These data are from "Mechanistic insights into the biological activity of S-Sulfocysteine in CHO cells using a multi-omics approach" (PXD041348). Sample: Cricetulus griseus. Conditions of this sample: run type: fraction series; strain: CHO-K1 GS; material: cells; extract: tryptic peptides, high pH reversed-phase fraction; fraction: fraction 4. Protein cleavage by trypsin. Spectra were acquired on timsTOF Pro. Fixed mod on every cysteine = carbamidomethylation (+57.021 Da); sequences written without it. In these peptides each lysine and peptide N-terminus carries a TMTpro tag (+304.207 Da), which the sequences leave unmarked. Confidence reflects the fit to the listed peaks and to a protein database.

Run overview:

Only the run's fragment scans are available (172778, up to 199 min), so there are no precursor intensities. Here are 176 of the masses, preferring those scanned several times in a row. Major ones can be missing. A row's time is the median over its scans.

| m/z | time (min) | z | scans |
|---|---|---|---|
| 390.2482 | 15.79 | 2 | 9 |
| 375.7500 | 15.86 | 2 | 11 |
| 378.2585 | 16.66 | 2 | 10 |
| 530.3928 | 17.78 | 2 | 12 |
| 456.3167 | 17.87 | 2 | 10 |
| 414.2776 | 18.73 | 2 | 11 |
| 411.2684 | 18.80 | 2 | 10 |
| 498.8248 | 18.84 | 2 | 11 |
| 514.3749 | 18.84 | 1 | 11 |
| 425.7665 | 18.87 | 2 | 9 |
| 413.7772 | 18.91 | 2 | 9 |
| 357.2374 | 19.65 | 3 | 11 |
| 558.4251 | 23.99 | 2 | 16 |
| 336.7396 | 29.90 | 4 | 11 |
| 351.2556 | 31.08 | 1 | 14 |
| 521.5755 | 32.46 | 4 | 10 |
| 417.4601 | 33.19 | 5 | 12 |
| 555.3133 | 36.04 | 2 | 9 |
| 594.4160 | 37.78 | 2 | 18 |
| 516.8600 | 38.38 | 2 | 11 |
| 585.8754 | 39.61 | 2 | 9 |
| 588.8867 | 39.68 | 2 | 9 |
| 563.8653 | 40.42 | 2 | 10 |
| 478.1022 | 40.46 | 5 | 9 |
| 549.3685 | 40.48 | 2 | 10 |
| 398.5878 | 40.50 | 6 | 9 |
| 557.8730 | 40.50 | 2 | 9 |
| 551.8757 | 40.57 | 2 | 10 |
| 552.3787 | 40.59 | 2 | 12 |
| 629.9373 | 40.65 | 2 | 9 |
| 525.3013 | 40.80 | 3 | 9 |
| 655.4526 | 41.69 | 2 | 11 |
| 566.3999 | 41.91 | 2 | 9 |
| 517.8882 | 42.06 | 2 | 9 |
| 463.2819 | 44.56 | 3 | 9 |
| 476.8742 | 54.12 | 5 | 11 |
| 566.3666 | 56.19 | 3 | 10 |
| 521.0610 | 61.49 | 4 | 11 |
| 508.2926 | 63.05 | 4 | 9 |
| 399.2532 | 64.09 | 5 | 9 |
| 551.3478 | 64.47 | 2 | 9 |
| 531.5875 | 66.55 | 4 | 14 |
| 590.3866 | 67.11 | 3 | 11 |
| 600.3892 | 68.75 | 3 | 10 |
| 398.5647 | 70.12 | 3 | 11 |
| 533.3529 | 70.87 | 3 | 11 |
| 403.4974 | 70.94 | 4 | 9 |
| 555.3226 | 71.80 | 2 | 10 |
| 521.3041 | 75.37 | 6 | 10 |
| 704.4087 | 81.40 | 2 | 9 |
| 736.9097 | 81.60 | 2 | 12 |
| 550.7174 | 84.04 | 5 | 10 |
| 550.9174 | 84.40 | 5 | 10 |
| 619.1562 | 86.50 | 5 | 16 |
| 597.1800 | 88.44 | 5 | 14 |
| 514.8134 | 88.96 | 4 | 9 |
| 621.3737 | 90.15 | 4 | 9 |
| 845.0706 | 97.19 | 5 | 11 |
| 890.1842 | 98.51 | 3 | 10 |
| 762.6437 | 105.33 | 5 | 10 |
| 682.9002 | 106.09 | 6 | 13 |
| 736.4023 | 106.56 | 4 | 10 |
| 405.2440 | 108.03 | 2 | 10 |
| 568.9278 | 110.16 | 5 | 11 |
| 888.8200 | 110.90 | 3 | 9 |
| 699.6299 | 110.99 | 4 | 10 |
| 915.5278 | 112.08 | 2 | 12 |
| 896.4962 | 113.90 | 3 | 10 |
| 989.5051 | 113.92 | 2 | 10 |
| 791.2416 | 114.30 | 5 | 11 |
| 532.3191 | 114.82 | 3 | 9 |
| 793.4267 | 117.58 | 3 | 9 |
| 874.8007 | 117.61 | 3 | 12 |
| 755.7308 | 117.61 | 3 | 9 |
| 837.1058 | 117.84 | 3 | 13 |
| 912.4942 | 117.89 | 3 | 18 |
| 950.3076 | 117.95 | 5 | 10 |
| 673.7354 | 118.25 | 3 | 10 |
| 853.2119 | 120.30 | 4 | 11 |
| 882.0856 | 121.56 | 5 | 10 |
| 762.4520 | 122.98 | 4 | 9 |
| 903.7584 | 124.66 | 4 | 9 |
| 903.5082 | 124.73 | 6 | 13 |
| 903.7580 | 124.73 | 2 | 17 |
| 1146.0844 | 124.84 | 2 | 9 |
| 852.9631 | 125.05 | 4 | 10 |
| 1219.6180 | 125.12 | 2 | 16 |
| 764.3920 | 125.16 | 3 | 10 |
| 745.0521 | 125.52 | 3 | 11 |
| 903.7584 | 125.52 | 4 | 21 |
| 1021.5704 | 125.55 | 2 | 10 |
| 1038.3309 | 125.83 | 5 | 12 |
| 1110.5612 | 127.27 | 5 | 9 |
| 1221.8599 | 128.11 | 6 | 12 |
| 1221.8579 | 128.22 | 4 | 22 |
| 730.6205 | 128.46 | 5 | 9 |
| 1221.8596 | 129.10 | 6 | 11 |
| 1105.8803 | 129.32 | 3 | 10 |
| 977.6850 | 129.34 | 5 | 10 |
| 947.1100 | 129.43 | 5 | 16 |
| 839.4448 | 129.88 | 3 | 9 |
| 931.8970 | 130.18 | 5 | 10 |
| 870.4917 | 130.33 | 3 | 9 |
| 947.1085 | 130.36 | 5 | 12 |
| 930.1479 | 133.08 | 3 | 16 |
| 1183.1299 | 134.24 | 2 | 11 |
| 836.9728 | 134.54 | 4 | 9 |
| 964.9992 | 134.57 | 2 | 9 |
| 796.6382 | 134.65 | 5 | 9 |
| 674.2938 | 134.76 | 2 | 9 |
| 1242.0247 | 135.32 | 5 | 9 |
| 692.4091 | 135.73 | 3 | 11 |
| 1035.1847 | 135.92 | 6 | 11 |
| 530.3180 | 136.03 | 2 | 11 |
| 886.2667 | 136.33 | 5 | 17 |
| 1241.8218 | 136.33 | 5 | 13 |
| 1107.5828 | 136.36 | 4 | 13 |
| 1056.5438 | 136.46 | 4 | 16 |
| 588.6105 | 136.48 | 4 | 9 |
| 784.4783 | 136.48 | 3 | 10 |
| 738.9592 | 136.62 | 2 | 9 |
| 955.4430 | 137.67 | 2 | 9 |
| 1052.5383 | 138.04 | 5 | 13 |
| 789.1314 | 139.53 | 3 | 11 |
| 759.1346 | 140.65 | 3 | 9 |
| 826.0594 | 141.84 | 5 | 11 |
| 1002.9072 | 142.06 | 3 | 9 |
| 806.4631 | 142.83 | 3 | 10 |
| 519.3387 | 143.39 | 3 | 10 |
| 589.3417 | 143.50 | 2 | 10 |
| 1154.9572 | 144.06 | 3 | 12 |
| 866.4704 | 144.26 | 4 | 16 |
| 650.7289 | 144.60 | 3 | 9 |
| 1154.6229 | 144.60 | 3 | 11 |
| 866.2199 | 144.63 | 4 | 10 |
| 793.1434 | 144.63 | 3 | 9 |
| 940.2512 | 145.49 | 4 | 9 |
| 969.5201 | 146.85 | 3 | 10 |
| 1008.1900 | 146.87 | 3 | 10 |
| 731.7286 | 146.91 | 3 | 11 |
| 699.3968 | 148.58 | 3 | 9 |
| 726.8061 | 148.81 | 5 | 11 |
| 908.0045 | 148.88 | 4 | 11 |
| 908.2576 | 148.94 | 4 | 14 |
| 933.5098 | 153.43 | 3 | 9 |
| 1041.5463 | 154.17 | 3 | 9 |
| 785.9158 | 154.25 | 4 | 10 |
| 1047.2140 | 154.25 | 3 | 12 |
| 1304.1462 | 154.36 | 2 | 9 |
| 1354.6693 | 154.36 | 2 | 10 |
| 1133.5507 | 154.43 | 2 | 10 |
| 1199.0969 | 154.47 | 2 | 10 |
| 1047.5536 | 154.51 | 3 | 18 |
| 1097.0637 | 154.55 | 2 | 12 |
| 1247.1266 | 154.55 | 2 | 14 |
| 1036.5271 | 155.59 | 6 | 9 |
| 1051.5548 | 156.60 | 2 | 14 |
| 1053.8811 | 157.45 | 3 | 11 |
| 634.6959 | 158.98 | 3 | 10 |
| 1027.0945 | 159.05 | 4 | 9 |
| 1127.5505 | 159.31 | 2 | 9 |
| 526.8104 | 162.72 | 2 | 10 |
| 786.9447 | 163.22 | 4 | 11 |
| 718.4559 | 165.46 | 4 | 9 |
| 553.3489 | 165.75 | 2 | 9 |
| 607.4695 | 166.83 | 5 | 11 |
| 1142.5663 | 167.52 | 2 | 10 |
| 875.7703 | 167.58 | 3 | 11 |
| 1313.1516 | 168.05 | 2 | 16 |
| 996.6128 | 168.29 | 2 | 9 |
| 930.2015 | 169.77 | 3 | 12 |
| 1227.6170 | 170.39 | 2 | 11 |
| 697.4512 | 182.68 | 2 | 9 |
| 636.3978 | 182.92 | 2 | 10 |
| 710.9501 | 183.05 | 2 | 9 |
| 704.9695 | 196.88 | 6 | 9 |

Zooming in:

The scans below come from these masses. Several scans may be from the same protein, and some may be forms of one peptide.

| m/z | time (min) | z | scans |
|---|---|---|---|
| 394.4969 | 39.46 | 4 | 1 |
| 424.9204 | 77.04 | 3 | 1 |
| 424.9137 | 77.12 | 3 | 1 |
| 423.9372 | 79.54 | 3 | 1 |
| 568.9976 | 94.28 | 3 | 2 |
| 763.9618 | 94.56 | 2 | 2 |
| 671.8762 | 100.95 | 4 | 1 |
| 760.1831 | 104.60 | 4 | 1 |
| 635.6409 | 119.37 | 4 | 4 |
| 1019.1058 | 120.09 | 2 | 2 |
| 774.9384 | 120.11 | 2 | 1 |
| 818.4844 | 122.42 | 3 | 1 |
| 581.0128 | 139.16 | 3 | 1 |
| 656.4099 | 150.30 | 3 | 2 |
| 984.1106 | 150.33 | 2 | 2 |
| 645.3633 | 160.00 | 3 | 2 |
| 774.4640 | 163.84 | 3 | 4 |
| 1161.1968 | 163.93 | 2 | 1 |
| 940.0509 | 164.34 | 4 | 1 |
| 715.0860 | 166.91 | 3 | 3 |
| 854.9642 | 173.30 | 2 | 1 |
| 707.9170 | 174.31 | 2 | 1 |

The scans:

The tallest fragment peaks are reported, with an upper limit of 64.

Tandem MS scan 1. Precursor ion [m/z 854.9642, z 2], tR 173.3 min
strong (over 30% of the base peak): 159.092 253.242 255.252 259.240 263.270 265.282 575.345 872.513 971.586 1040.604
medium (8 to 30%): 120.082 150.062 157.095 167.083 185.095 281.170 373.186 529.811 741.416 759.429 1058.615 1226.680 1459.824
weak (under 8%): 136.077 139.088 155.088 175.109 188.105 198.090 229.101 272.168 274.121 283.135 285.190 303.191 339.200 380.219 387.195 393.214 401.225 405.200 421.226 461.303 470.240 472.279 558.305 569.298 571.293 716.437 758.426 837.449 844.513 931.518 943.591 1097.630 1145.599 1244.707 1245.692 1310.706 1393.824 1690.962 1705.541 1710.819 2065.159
Ranked matches: {"GVNPSLVSWLTTM": 0.99}
Source protein: Large proline-rich protein BAG6 (Bag6, A0A9J7J2H4)
Peak labels: 159.092 imm(W) | 373.186 internal-VSW | 461.303 b2 | 575.345 b3 | 741.416 b5-H2O | 759.429 b5 | 844.513 a6 | 872.513 b6 | 943.591 a7 | 971.586 b7 | 1040.604 b8-H2O | 1058.615 b8 | 1226.680 b9-H2O

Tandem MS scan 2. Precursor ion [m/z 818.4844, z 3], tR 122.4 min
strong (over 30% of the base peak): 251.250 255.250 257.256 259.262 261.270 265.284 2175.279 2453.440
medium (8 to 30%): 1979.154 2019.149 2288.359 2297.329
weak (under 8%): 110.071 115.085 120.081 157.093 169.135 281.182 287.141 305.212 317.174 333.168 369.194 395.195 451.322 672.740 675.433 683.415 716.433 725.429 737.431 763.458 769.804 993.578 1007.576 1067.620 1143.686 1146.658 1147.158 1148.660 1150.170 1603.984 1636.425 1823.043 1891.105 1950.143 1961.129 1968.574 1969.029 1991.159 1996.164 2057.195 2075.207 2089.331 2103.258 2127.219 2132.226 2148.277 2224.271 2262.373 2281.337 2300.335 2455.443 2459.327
Ranked matches: none found

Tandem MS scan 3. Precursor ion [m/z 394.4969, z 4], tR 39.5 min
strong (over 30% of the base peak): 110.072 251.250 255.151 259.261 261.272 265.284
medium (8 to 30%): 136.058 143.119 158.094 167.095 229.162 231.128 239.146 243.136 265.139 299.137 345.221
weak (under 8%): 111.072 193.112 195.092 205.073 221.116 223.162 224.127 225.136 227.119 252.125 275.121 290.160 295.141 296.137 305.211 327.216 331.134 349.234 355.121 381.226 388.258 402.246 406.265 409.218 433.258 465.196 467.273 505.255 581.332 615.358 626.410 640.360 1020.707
Ranked matches: {"TKPTHGIGR": 0.95}
Source protein: Large ribosomal subunit protein mL48 (Mrpl48, G3I9W5)
Peak labels: 110.072 imm(H) | 158.094 y1-NH3 | 193.112 y4-NH3++ | 327.216 y3-H2O | 345.221 y3 | 402.246 y4 | 406.265 b1 | 640.360 y6

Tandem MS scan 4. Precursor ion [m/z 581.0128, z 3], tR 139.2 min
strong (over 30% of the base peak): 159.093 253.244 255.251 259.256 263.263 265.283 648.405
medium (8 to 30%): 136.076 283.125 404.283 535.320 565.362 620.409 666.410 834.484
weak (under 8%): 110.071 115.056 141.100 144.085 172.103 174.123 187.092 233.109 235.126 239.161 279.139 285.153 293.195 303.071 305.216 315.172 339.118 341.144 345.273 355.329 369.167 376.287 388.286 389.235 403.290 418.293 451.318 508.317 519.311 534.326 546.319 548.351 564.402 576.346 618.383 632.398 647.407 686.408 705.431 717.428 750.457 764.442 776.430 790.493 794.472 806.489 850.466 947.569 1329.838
Ranked matches: {"VMLWLQTNK": 0.99}
Source protein: F-actin-capping protein subunit beta (I79_014432, G3HU28)
Peak labels: 159.093 imm(W) | 305.216 cleaved tag | 376.287 a1 | 404.283 b1 | 451.318 y1 | 535.320 b2 | 565.362 y2 | 620.409 a3 | 648.405 b3 | 666.410 y3 | 794.472 y4 | 806.489 a4 | 834.484 b4 | 947.569 b5

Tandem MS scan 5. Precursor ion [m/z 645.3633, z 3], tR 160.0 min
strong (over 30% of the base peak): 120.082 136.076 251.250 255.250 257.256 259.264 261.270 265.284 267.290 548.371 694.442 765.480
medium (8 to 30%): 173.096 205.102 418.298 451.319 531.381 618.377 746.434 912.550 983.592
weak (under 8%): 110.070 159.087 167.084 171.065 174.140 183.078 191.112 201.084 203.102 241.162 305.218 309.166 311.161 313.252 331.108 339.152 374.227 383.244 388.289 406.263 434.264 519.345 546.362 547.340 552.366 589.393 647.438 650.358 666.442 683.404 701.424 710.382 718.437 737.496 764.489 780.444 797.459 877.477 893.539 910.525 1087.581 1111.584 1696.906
Ranked matches: {"EIAQMFLNMTK": 0.98}
Source protein: DNA topoisomerase (Top3b, G3HFY0)
Peak labels: 120.082 imm(F) | 406.263 a1 | 451.319 y1 | 519.345 a2 | 547.340 b2 | 552.366 y2 | 618.377 b3 | 683.404 y3 | 718.437 a4 | 746.434 b4 | 797.459 y4 | 877.477 b5 | 910.525 y5
Apparently also in the isolation window: LLYAFAEATVPK [z=3] - 531.381 b2 | 548.371 y2 | 647.438 y3 | 694.442 b3 | 765.480 b4 | 912.550 b5 | 983.592 b6

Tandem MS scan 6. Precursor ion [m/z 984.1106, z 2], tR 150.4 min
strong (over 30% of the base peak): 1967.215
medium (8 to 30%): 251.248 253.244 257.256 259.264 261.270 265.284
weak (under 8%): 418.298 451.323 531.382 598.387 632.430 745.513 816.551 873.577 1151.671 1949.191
Ranked matches: {"IITLAGPTNAIFK": 0.90}
Source protein: Poly(RC)-binding protein 2 isoform X1 (Pcbp2, A0A9J7GRG9)
Peak labels: 418.298 b1 | 451.323 y1 | 531.382 b2 | 598.387 y2 | 632.430 b3 | 745.513 b4 | 816.551 b5 | 873.577 b6 | 1151.671 y8 | 1967.215 p

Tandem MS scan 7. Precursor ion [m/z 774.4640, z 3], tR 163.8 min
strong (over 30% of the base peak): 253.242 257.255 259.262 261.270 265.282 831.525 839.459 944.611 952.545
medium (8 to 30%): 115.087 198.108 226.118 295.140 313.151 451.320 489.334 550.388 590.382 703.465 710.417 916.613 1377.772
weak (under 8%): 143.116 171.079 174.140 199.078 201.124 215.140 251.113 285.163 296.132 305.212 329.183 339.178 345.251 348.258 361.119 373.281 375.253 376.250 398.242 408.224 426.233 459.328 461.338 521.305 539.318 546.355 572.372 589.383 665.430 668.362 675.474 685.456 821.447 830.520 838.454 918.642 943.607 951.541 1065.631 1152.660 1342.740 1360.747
Ranked matches: {"AITIAGIPQSIIECVK": 0.65, "AITIAGIPQSLIECVK": 0.35}
Source protein: Poly(RC)-binding protein 2 isoform X1 (Pcbp2, A0A9J7GRG9)
Peak labels under the best match: 201.124 internal-SI | 215.140 internal-IT | 226.118 internal-PQ | 295.140 internal-PQS-H2O | 305.212 cleaved tag | 313.151 internal-PQS | 329.183 internal-QSI | 348.258 a1 | 376.250 b1 | 426.233 internal-IPQS | 451.320 y1 | 461.338 a2 | 489.334 b2 | 539.318 internal-PQSII | 550.388 y2 | 572.372 b3-H2O | 590.382 b3 | 668.362 internal-PQSIIE | 675.474 a4 | 685.456 b4-H2O | 703.465 b4 | 710.417 y3 | 821.447 y4-H2O | 831.525 b6 | 839.459 y4 | 916.613 a7 | 944.611 b7 | 952.545 y5 | 1065.631 y6 | 1152.660 y7 | 1360.747 y9-NH3 | 1377.772 y9

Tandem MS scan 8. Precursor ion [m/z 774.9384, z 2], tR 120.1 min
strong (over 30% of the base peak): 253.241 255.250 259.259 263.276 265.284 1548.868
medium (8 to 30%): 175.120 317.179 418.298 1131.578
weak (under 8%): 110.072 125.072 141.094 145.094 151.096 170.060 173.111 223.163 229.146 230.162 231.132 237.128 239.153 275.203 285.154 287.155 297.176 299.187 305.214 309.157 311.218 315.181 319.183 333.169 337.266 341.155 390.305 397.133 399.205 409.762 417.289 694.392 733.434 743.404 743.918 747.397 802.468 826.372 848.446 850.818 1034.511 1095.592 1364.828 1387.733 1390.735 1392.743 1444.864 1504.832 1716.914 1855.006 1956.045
Ranked matches: {"IPWTAATSELR": 0.90}
Source protein: SRA stem-loop-interacting RNA-binding protein, mitochondrial isoform X1 (Slirp, A0A9J7JPW5)
Peak labels: 175.120 y1 | 305.214 cleaved tag | 390.305 a1 | 418.298 b1 | 747.397 y7 | 802.468 b4 | 848.446 y8 | 1131.578 y10 | 1548.868 p

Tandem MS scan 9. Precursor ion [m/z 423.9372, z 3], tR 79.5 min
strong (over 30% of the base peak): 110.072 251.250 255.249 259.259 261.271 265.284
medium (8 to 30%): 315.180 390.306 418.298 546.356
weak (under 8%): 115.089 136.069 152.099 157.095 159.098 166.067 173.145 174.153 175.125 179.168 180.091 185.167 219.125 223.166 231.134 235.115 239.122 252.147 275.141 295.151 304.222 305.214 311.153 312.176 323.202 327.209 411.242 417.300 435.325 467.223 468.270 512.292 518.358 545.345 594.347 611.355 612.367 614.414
Ranked matches: {"LQLVTVHR": 0.99}
Source protein: UDP-N-acetylglucosamine--dolichyl-phosphate N-acetylglucosaminephosphotransferase (DPAGT1, P24140)
Peak labels: 110.072 imm(H) | 295.151 y2-NH3 | 305.214 cleaved tag | 312.176 y2 | 390.306 a1 | 411.242 y3 | 418.298 b1 | 512.292 y4 | 518.358 a2 | 546.356 b2 | 611.355 y5

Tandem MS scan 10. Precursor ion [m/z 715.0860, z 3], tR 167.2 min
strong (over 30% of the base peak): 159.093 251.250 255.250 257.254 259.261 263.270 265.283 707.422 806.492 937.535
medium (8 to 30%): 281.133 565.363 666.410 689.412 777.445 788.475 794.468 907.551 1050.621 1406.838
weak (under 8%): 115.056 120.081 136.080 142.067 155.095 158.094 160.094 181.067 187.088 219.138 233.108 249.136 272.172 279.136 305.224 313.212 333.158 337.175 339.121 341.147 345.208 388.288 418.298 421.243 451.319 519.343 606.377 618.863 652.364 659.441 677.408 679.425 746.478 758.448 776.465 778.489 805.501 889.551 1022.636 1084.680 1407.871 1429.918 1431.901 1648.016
Against scan 4, the neutral mass is about 402.22 Da heavier. Recurring here: that scan's y1, y2, y3 and y4. Moved by the same mass: that scan's b1 to 806.492 (b5 here), b2 to 937.535 (b6 here), b3 to 1050.621 (b7 here).
Ranked matches: {"LTSTVMLWLQTNK": 0.99}
Source protein: F-actin-capping protein subunit beta (I79_014432, G3HU28)
Peak labels: 159.093 imm(W) | 418.298 b1 | 451.319 y1 | 519.343 b2 | 565.363 y2 | 606.377 b3 | 666.410 y3 | 679.425 a4 | 689.412 b4-H2O | 707.422 b4 | 777.445 y4-NH3 | 788.475 b5-H2O | 794.468 y4 | 806.492 b5 | 907.551 y5 | 937.535 b6 | 1050.621 b7

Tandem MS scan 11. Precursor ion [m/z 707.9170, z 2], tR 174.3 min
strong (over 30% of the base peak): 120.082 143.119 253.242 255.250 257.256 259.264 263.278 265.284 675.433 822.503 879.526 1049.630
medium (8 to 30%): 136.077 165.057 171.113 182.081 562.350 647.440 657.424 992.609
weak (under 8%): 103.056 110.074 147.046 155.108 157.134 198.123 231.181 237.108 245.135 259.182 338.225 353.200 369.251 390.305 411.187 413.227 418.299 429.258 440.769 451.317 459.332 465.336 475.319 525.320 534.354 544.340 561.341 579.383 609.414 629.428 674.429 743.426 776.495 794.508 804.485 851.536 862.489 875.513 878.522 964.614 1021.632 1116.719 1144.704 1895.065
Ranked matches: unidentified

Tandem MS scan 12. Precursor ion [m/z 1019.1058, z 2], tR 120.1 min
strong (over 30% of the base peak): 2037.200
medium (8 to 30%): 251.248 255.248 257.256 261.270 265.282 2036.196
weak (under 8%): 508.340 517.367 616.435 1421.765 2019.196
Ranked matches: {"LVVPASQCGSLIGK": 0.60, "another sequence or form": 0.40}
Source protein: Poly(RC)-binding protein 2 isoform X1 (Pcbp2, A0A9J7GRG9), if the peptide is right
Peak labels: 508.340 y2 | 517.367 b2 | 616.435 b3 | 1421.765 y11 | 2037.200 p

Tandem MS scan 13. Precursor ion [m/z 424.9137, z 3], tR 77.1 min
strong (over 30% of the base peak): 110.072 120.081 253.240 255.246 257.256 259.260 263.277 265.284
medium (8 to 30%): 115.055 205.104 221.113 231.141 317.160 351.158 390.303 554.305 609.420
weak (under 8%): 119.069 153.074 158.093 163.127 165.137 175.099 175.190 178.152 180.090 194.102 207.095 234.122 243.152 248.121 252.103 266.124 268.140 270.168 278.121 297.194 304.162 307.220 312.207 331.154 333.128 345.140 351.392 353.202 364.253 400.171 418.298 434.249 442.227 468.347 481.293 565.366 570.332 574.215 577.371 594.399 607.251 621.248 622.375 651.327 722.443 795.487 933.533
Ranked matches: {"IFGPIHER": 0.85, "another sequence or form": 0.15}
Source protein: UDP-N-acetylglucosamine--dolichyl-phosphate N-acetylglucosaminephosphotransferase (DPAGT1, P24140)
Peak labels: 110.072 imm(H) | 120.081 imm(F) | 158.093 y1-NH3 | 221.113 y3++ | 304.162 y2 | 390.303 a1 | 418.298 b1 | 554.305 y4 | 565.366 b2 | 594.399 a3

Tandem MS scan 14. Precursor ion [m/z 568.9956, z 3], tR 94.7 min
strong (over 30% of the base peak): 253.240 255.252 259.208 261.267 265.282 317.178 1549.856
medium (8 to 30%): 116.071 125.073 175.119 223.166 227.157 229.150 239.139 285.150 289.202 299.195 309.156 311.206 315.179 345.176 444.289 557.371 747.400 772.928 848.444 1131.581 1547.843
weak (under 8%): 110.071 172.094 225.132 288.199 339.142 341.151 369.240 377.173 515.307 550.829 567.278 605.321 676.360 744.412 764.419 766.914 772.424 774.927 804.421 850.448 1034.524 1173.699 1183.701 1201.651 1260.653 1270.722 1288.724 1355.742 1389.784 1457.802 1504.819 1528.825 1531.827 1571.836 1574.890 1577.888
Relative to scan 8, this peptide measures about 156.10 Da heavier. Recurring here: that scan's y1, y7, y8 and y10.
Ranked matches: {"RIPWTAATSELR": 0.99}
Source protein: SRA stem-loop-interacting RNA-binding protein, mitochondrial isoform X1 (Slirp, A0A9J7JPW5)
Peak labels: 175.119 y1 | 288.199 y2 | 515.307 b6++ | 550.829 b7++ | 557.371 b2-NH3 | 605.321 y5 | 676.360 y6 | 747.400 y7 | 848.444 y8 | 1034.524 y9 | 1131.581 y10 | 1183.701 b8-H2O | 1270.722 b9-H2O | 1288.724 b9

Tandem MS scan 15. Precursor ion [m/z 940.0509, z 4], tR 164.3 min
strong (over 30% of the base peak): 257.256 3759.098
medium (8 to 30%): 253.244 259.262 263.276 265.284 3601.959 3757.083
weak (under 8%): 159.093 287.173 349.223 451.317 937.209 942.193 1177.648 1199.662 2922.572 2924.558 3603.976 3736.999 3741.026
Ranked matches: none found

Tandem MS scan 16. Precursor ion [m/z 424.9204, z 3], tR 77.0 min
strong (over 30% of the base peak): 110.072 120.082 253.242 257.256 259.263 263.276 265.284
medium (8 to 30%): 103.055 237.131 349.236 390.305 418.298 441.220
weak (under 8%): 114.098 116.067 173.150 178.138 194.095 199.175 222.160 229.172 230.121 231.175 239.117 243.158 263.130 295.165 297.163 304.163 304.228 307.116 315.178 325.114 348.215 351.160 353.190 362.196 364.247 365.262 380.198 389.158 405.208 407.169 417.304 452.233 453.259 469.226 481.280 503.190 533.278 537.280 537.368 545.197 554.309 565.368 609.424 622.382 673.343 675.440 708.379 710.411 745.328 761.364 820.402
Same precursor as scan 13 and at about the same time. Recurring here: that scan's b1, b2, y2 and y4.
Ranked matches: {"IFGPIHER": 0.90}
Source protein: UDP-N-acetylglucosamine--dolichyl-phosphate N-acetylglucosaminephosphotransferase (DPAGT1, P24140)
Peak labels: 110.072 imm(H) | 120.082 imm(F) | 304.163 y2 | 390.305 a1 | 418.298 b1 | 441.220 y3 | 537.280 y4-NH3 | 537.368 a2 | 554.309 y4 | 565.368 b2 | 622.382 b3 | 708.379 y6

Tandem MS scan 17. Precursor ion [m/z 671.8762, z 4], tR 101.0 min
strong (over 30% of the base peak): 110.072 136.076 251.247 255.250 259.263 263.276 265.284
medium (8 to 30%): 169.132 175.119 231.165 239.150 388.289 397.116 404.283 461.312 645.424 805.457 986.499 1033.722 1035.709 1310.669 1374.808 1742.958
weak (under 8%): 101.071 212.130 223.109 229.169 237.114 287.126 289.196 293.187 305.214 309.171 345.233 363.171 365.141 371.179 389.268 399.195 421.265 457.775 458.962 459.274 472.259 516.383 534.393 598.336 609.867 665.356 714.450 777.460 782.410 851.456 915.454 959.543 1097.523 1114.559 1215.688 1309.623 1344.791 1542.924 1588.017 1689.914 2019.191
Ranked matches: {"VLQCHKPVQASYFETLR": 0.99}
Source protein: Small ribosomal subunit protein eS10 (I79_013631, G3HS06)
Peak labels: 101.071 imm(Q) | 110.072 imm(H) | 136.076 imm(Y) | 175.119 y1 | 305.214 cleaved tag | 404.283 b1 | 645.424 b3 | 665.356 y5 | 777.460 b8-NH3++ | 805.457 b4 | 915.454 y7 | 986.499 y8 | 1097.523 y9-NH3 | 1114.559 y9 | 1310.669 y11 | 1374.808 b6 | 1742.958 y12

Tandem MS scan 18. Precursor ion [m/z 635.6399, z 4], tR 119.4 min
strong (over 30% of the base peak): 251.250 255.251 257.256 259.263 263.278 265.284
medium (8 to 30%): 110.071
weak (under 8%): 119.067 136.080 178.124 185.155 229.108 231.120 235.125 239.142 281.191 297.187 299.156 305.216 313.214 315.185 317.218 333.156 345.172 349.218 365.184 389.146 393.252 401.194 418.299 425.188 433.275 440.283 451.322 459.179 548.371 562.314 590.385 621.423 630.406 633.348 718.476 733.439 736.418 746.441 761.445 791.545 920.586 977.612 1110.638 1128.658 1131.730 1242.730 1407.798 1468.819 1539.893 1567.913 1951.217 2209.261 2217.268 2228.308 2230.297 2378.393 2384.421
Ranked matches: {"QEALKNDLVEALKR": 0.90}
Source protein: F-actin-capping protein subunit beta (I79_014432, G3HU28)
Peak labels: 305.216 cleaved tag | 433.275 b1 | 562.314 b2 | 590.385 y2-NH3 | 633.348 b3 | 746.441 b4 | 791.545 y4 | 920.586 y5 | 1407.798 b7

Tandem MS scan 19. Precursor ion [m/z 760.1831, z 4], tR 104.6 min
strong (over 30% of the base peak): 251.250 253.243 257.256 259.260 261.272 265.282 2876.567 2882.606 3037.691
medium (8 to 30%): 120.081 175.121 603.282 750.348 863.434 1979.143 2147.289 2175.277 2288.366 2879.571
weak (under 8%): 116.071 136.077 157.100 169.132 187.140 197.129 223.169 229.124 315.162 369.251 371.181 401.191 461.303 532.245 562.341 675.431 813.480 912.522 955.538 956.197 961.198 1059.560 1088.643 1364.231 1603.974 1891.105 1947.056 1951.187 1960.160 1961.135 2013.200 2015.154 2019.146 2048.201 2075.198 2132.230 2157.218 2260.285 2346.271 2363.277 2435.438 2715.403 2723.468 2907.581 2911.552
Ranked matches: {"GVTIPYRPKPSSSPVIFAGGQDR": 0.90}
Source protein: Poly(RC)-binding protein 2 isoform X1 (Pcbp2, A0A9J7GRG9)
Peak labels: 120.081 imm(F) | 136.077 imm(Y) | 175.121 y1 | 461.303 b2 | 532.245 y5 | 562.341 b3 | 603.282 y6 | 675.431 b4 | 750.348 y7 | 863.434 y8 | 1059.560 y10 | 1603.974 b9-NH3 | 1947.056 y16 | 1961.135 b13-H2O | 1979.143 b13 | 2147.289 a15 | 2175.277 b15 | 2288.366 b16 | 2346.271 y19-NH3 | 2363.277 y19 | 2435.438 b17 | 3037.691 p

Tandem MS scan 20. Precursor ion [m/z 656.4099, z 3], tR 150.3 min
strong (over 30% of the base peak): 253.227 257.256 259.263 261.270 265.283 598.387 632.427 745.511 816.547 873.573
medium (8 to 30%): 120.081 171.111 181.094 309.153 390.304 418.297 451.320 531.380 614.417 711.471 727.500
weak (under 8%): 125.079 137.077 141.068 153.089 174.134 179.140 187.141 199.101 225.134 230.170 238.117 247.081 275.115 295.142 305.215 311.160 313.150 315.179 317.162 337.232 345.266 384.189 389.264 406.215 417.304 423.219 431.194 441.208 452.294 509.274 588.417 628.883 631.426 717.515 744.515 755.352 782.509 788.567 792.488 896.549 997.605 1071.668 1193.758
The same neutral mass as scan 6, in a different charge state and at about the same time. Shared peaks include that scan's b1, b2, b3, b4, b5, b6, y1 and y2.
Ranked matches: {"IITLAGPTNAIFK": 0.99}
Source protein: Poly(RC)-binding protein 2 isoform X1 (Pcbp2, A0A9J7GRG9)
Peak labels: 120.081 imm(F) | 305.215 cleaved tag | 313.150 internal-PTN | 384.189 internal-PTNA | 390.304 a1 | 418.297 b1 | 451.320 y1 | 531.380 b2 | 598.387 y2 | 614.417 b3-H2O | 632.427 b3 | 711.471 y3 | 717.515 a4 | 727.500 b4-H2O | 745.511 b4 | 782.509 y4 | 816.547 b5 | 873.573 b6 | 896.549 y5 | 997.605 y6 | 1071.668 b8

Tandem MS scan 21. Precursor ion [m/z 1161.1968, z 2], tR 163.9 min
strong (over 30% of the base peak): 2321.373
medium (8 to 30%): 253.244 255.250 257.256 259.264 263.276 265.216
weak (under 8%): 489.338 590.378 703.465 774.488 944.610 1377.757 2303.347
Ranked matches: {"AITIAGIPQSIIECVK": 0.55, "AITIAGIPQSLIECVK": 0.30}
Source protein: Poly(RC)-binding protein 2 isoform X1 (Pcbp2, A0A9J7GRG9)
Peak labels under the best match: 489.338 b2 | 590.378 b3 | 703.465 b4 | 944.610 b7 | 1377.757 y9 | 2321.373 p

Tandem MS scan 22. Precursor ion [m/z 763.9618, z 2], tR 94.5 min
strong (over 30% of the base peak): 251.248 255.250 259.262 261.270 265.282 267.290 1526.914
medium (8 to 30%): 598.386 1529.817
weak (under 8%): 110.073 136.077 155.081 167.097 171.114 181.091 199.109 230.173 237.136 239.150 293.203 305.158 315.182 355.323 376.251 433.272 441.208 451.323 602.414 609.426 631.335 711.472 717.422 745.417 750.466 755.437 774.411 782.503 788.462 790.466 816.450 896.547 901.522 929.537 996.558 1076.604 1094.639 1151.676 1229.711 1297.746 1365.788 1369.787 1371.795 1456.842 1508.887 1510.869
Compared with scan 6, the neutral mass is about 440.30 Da lighter. Recurring here: that scan's y1, y2 and y8. Moved by the same mass: that scan's b5 to 376.251 (b1 here), b6 to 433.272 (b2 here).
Ranked matches: {"AGPTNAIFK": 0.90}
Source protein: Poly(RC)-binding protein 2 isoform X1 (Pcbp2, A0A9J7GRG9)
Peak labels: 376.251 b1 | 433.272 b2 | 451.323 y1 | 598.386 y2 | 711.472 y3 | 717.422 a5 | 745.417 b5 | 755.437 p-NH3++ | 782.503 y4 | 788.462 a6 | 816.450 b6 | 896.547 y5 | 929.537 b7 | 1076.604 b8 | 1094.639 y7 | 1151.676 y8 | 1526.914 p

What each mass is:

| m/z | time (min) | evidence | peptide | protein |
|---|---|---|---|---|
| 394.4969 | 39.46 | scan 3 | TKPTHGIGR | Mrpl48 |
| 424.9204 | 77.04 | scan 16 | IFGPIHER | DPAGT1 |
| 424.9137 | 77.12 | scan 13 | IFGPIHER | DPAGT1 |
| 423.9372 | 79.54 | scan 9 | LQLVTVHR | DPAGT1 |
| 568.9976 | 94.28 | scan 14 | RIPWTAATSELR | Slirp |
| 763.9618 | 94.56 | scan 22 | AGPTNAIFK | Pcbp2 |
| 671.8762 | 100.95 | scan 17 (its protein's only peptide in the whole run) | VLQCHKPVQASYFETLR | Small ribosomal subunit protein eS10 (G3HS06) (rests on one peptide) |
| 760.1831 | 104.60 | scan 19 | GVTIPYRPKPSSSPVIFAGGQDR | Pcbp2 |
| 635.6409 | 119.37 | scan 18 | QEALKNDLVEALKR | F-actin-capping protein subunit beta (G3HU28) |
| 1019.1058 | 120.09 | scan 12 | LVVPASQCGSLIGK (uncertain) | Pcbp2, if the peptide is right |
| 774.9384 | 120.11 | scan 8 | IPWTAATSELR | Slirp |
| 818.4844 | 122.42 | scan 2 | unassigned | - |
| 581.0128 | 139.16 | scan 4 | VMLWLQTNK | F-actin-capping protein subunit beta (G3HU28) |
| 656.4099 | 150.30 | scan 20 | IITLAGPTNAIFK | Pcbp2 |
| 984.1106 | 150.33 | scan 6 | IITLAGPTNAIFK | Pcbp2 |
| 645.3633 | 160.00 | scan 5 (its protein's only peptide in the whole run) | EIAQMFLNMTK | Top3b (rests on one peptide) |
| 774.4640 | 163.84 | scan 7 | AITIAGIPQSIIECVK (I or L uncertain) | Pcbp2 |
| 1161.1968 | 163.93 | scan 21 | AITIAGIPQSIIECVK (I or L uncertain) | Pcbp2 |
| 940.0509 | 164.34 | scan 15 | unassigned | - |
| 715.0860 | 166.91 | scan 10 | LTSTVMLWLQTNK | F-actin-capping protein subunit beta (G3HU28) |
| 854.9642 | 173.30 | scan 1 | GVNPSLVSWLTTM | Bag6 |
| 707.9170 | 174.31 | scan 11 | unassigned | - |

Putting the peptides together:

- Scans 4, 10 and 18: 3 peptides of F-actin-capping protein subunit beta (I79_014432, G3HU28). These scans cover residues 155-167 and 241-254 of its 258 residues.
- Scans 6, 7, 19, 20, 21 and 22: 4 peptides of Poly(RC)-binding protein 2 isoform X1 (Pcbp2, A0A9J7GRG9). These scans cover residues 58-70, 145-160 and 177-199 of its 471 residues. Scan 12 may belong here too.
- Scans 8 and 14: 2 peptides of SRA stem-loop-interacting RNA-binding protein, mitochondrial isoform X1 (Slirp, A0A9J7JPW5). These scans cover residues 25-36 of its 117 residues.
- Scans 9, 13 and 16: 2 peptides of UDP-N-acetylglucosamine--dolichyl-phosphate N-acetylglucosaminephosphotransferase (DPAGT1, P24140). These scans cover residues 340-347 and 370-377 of its 408 residues.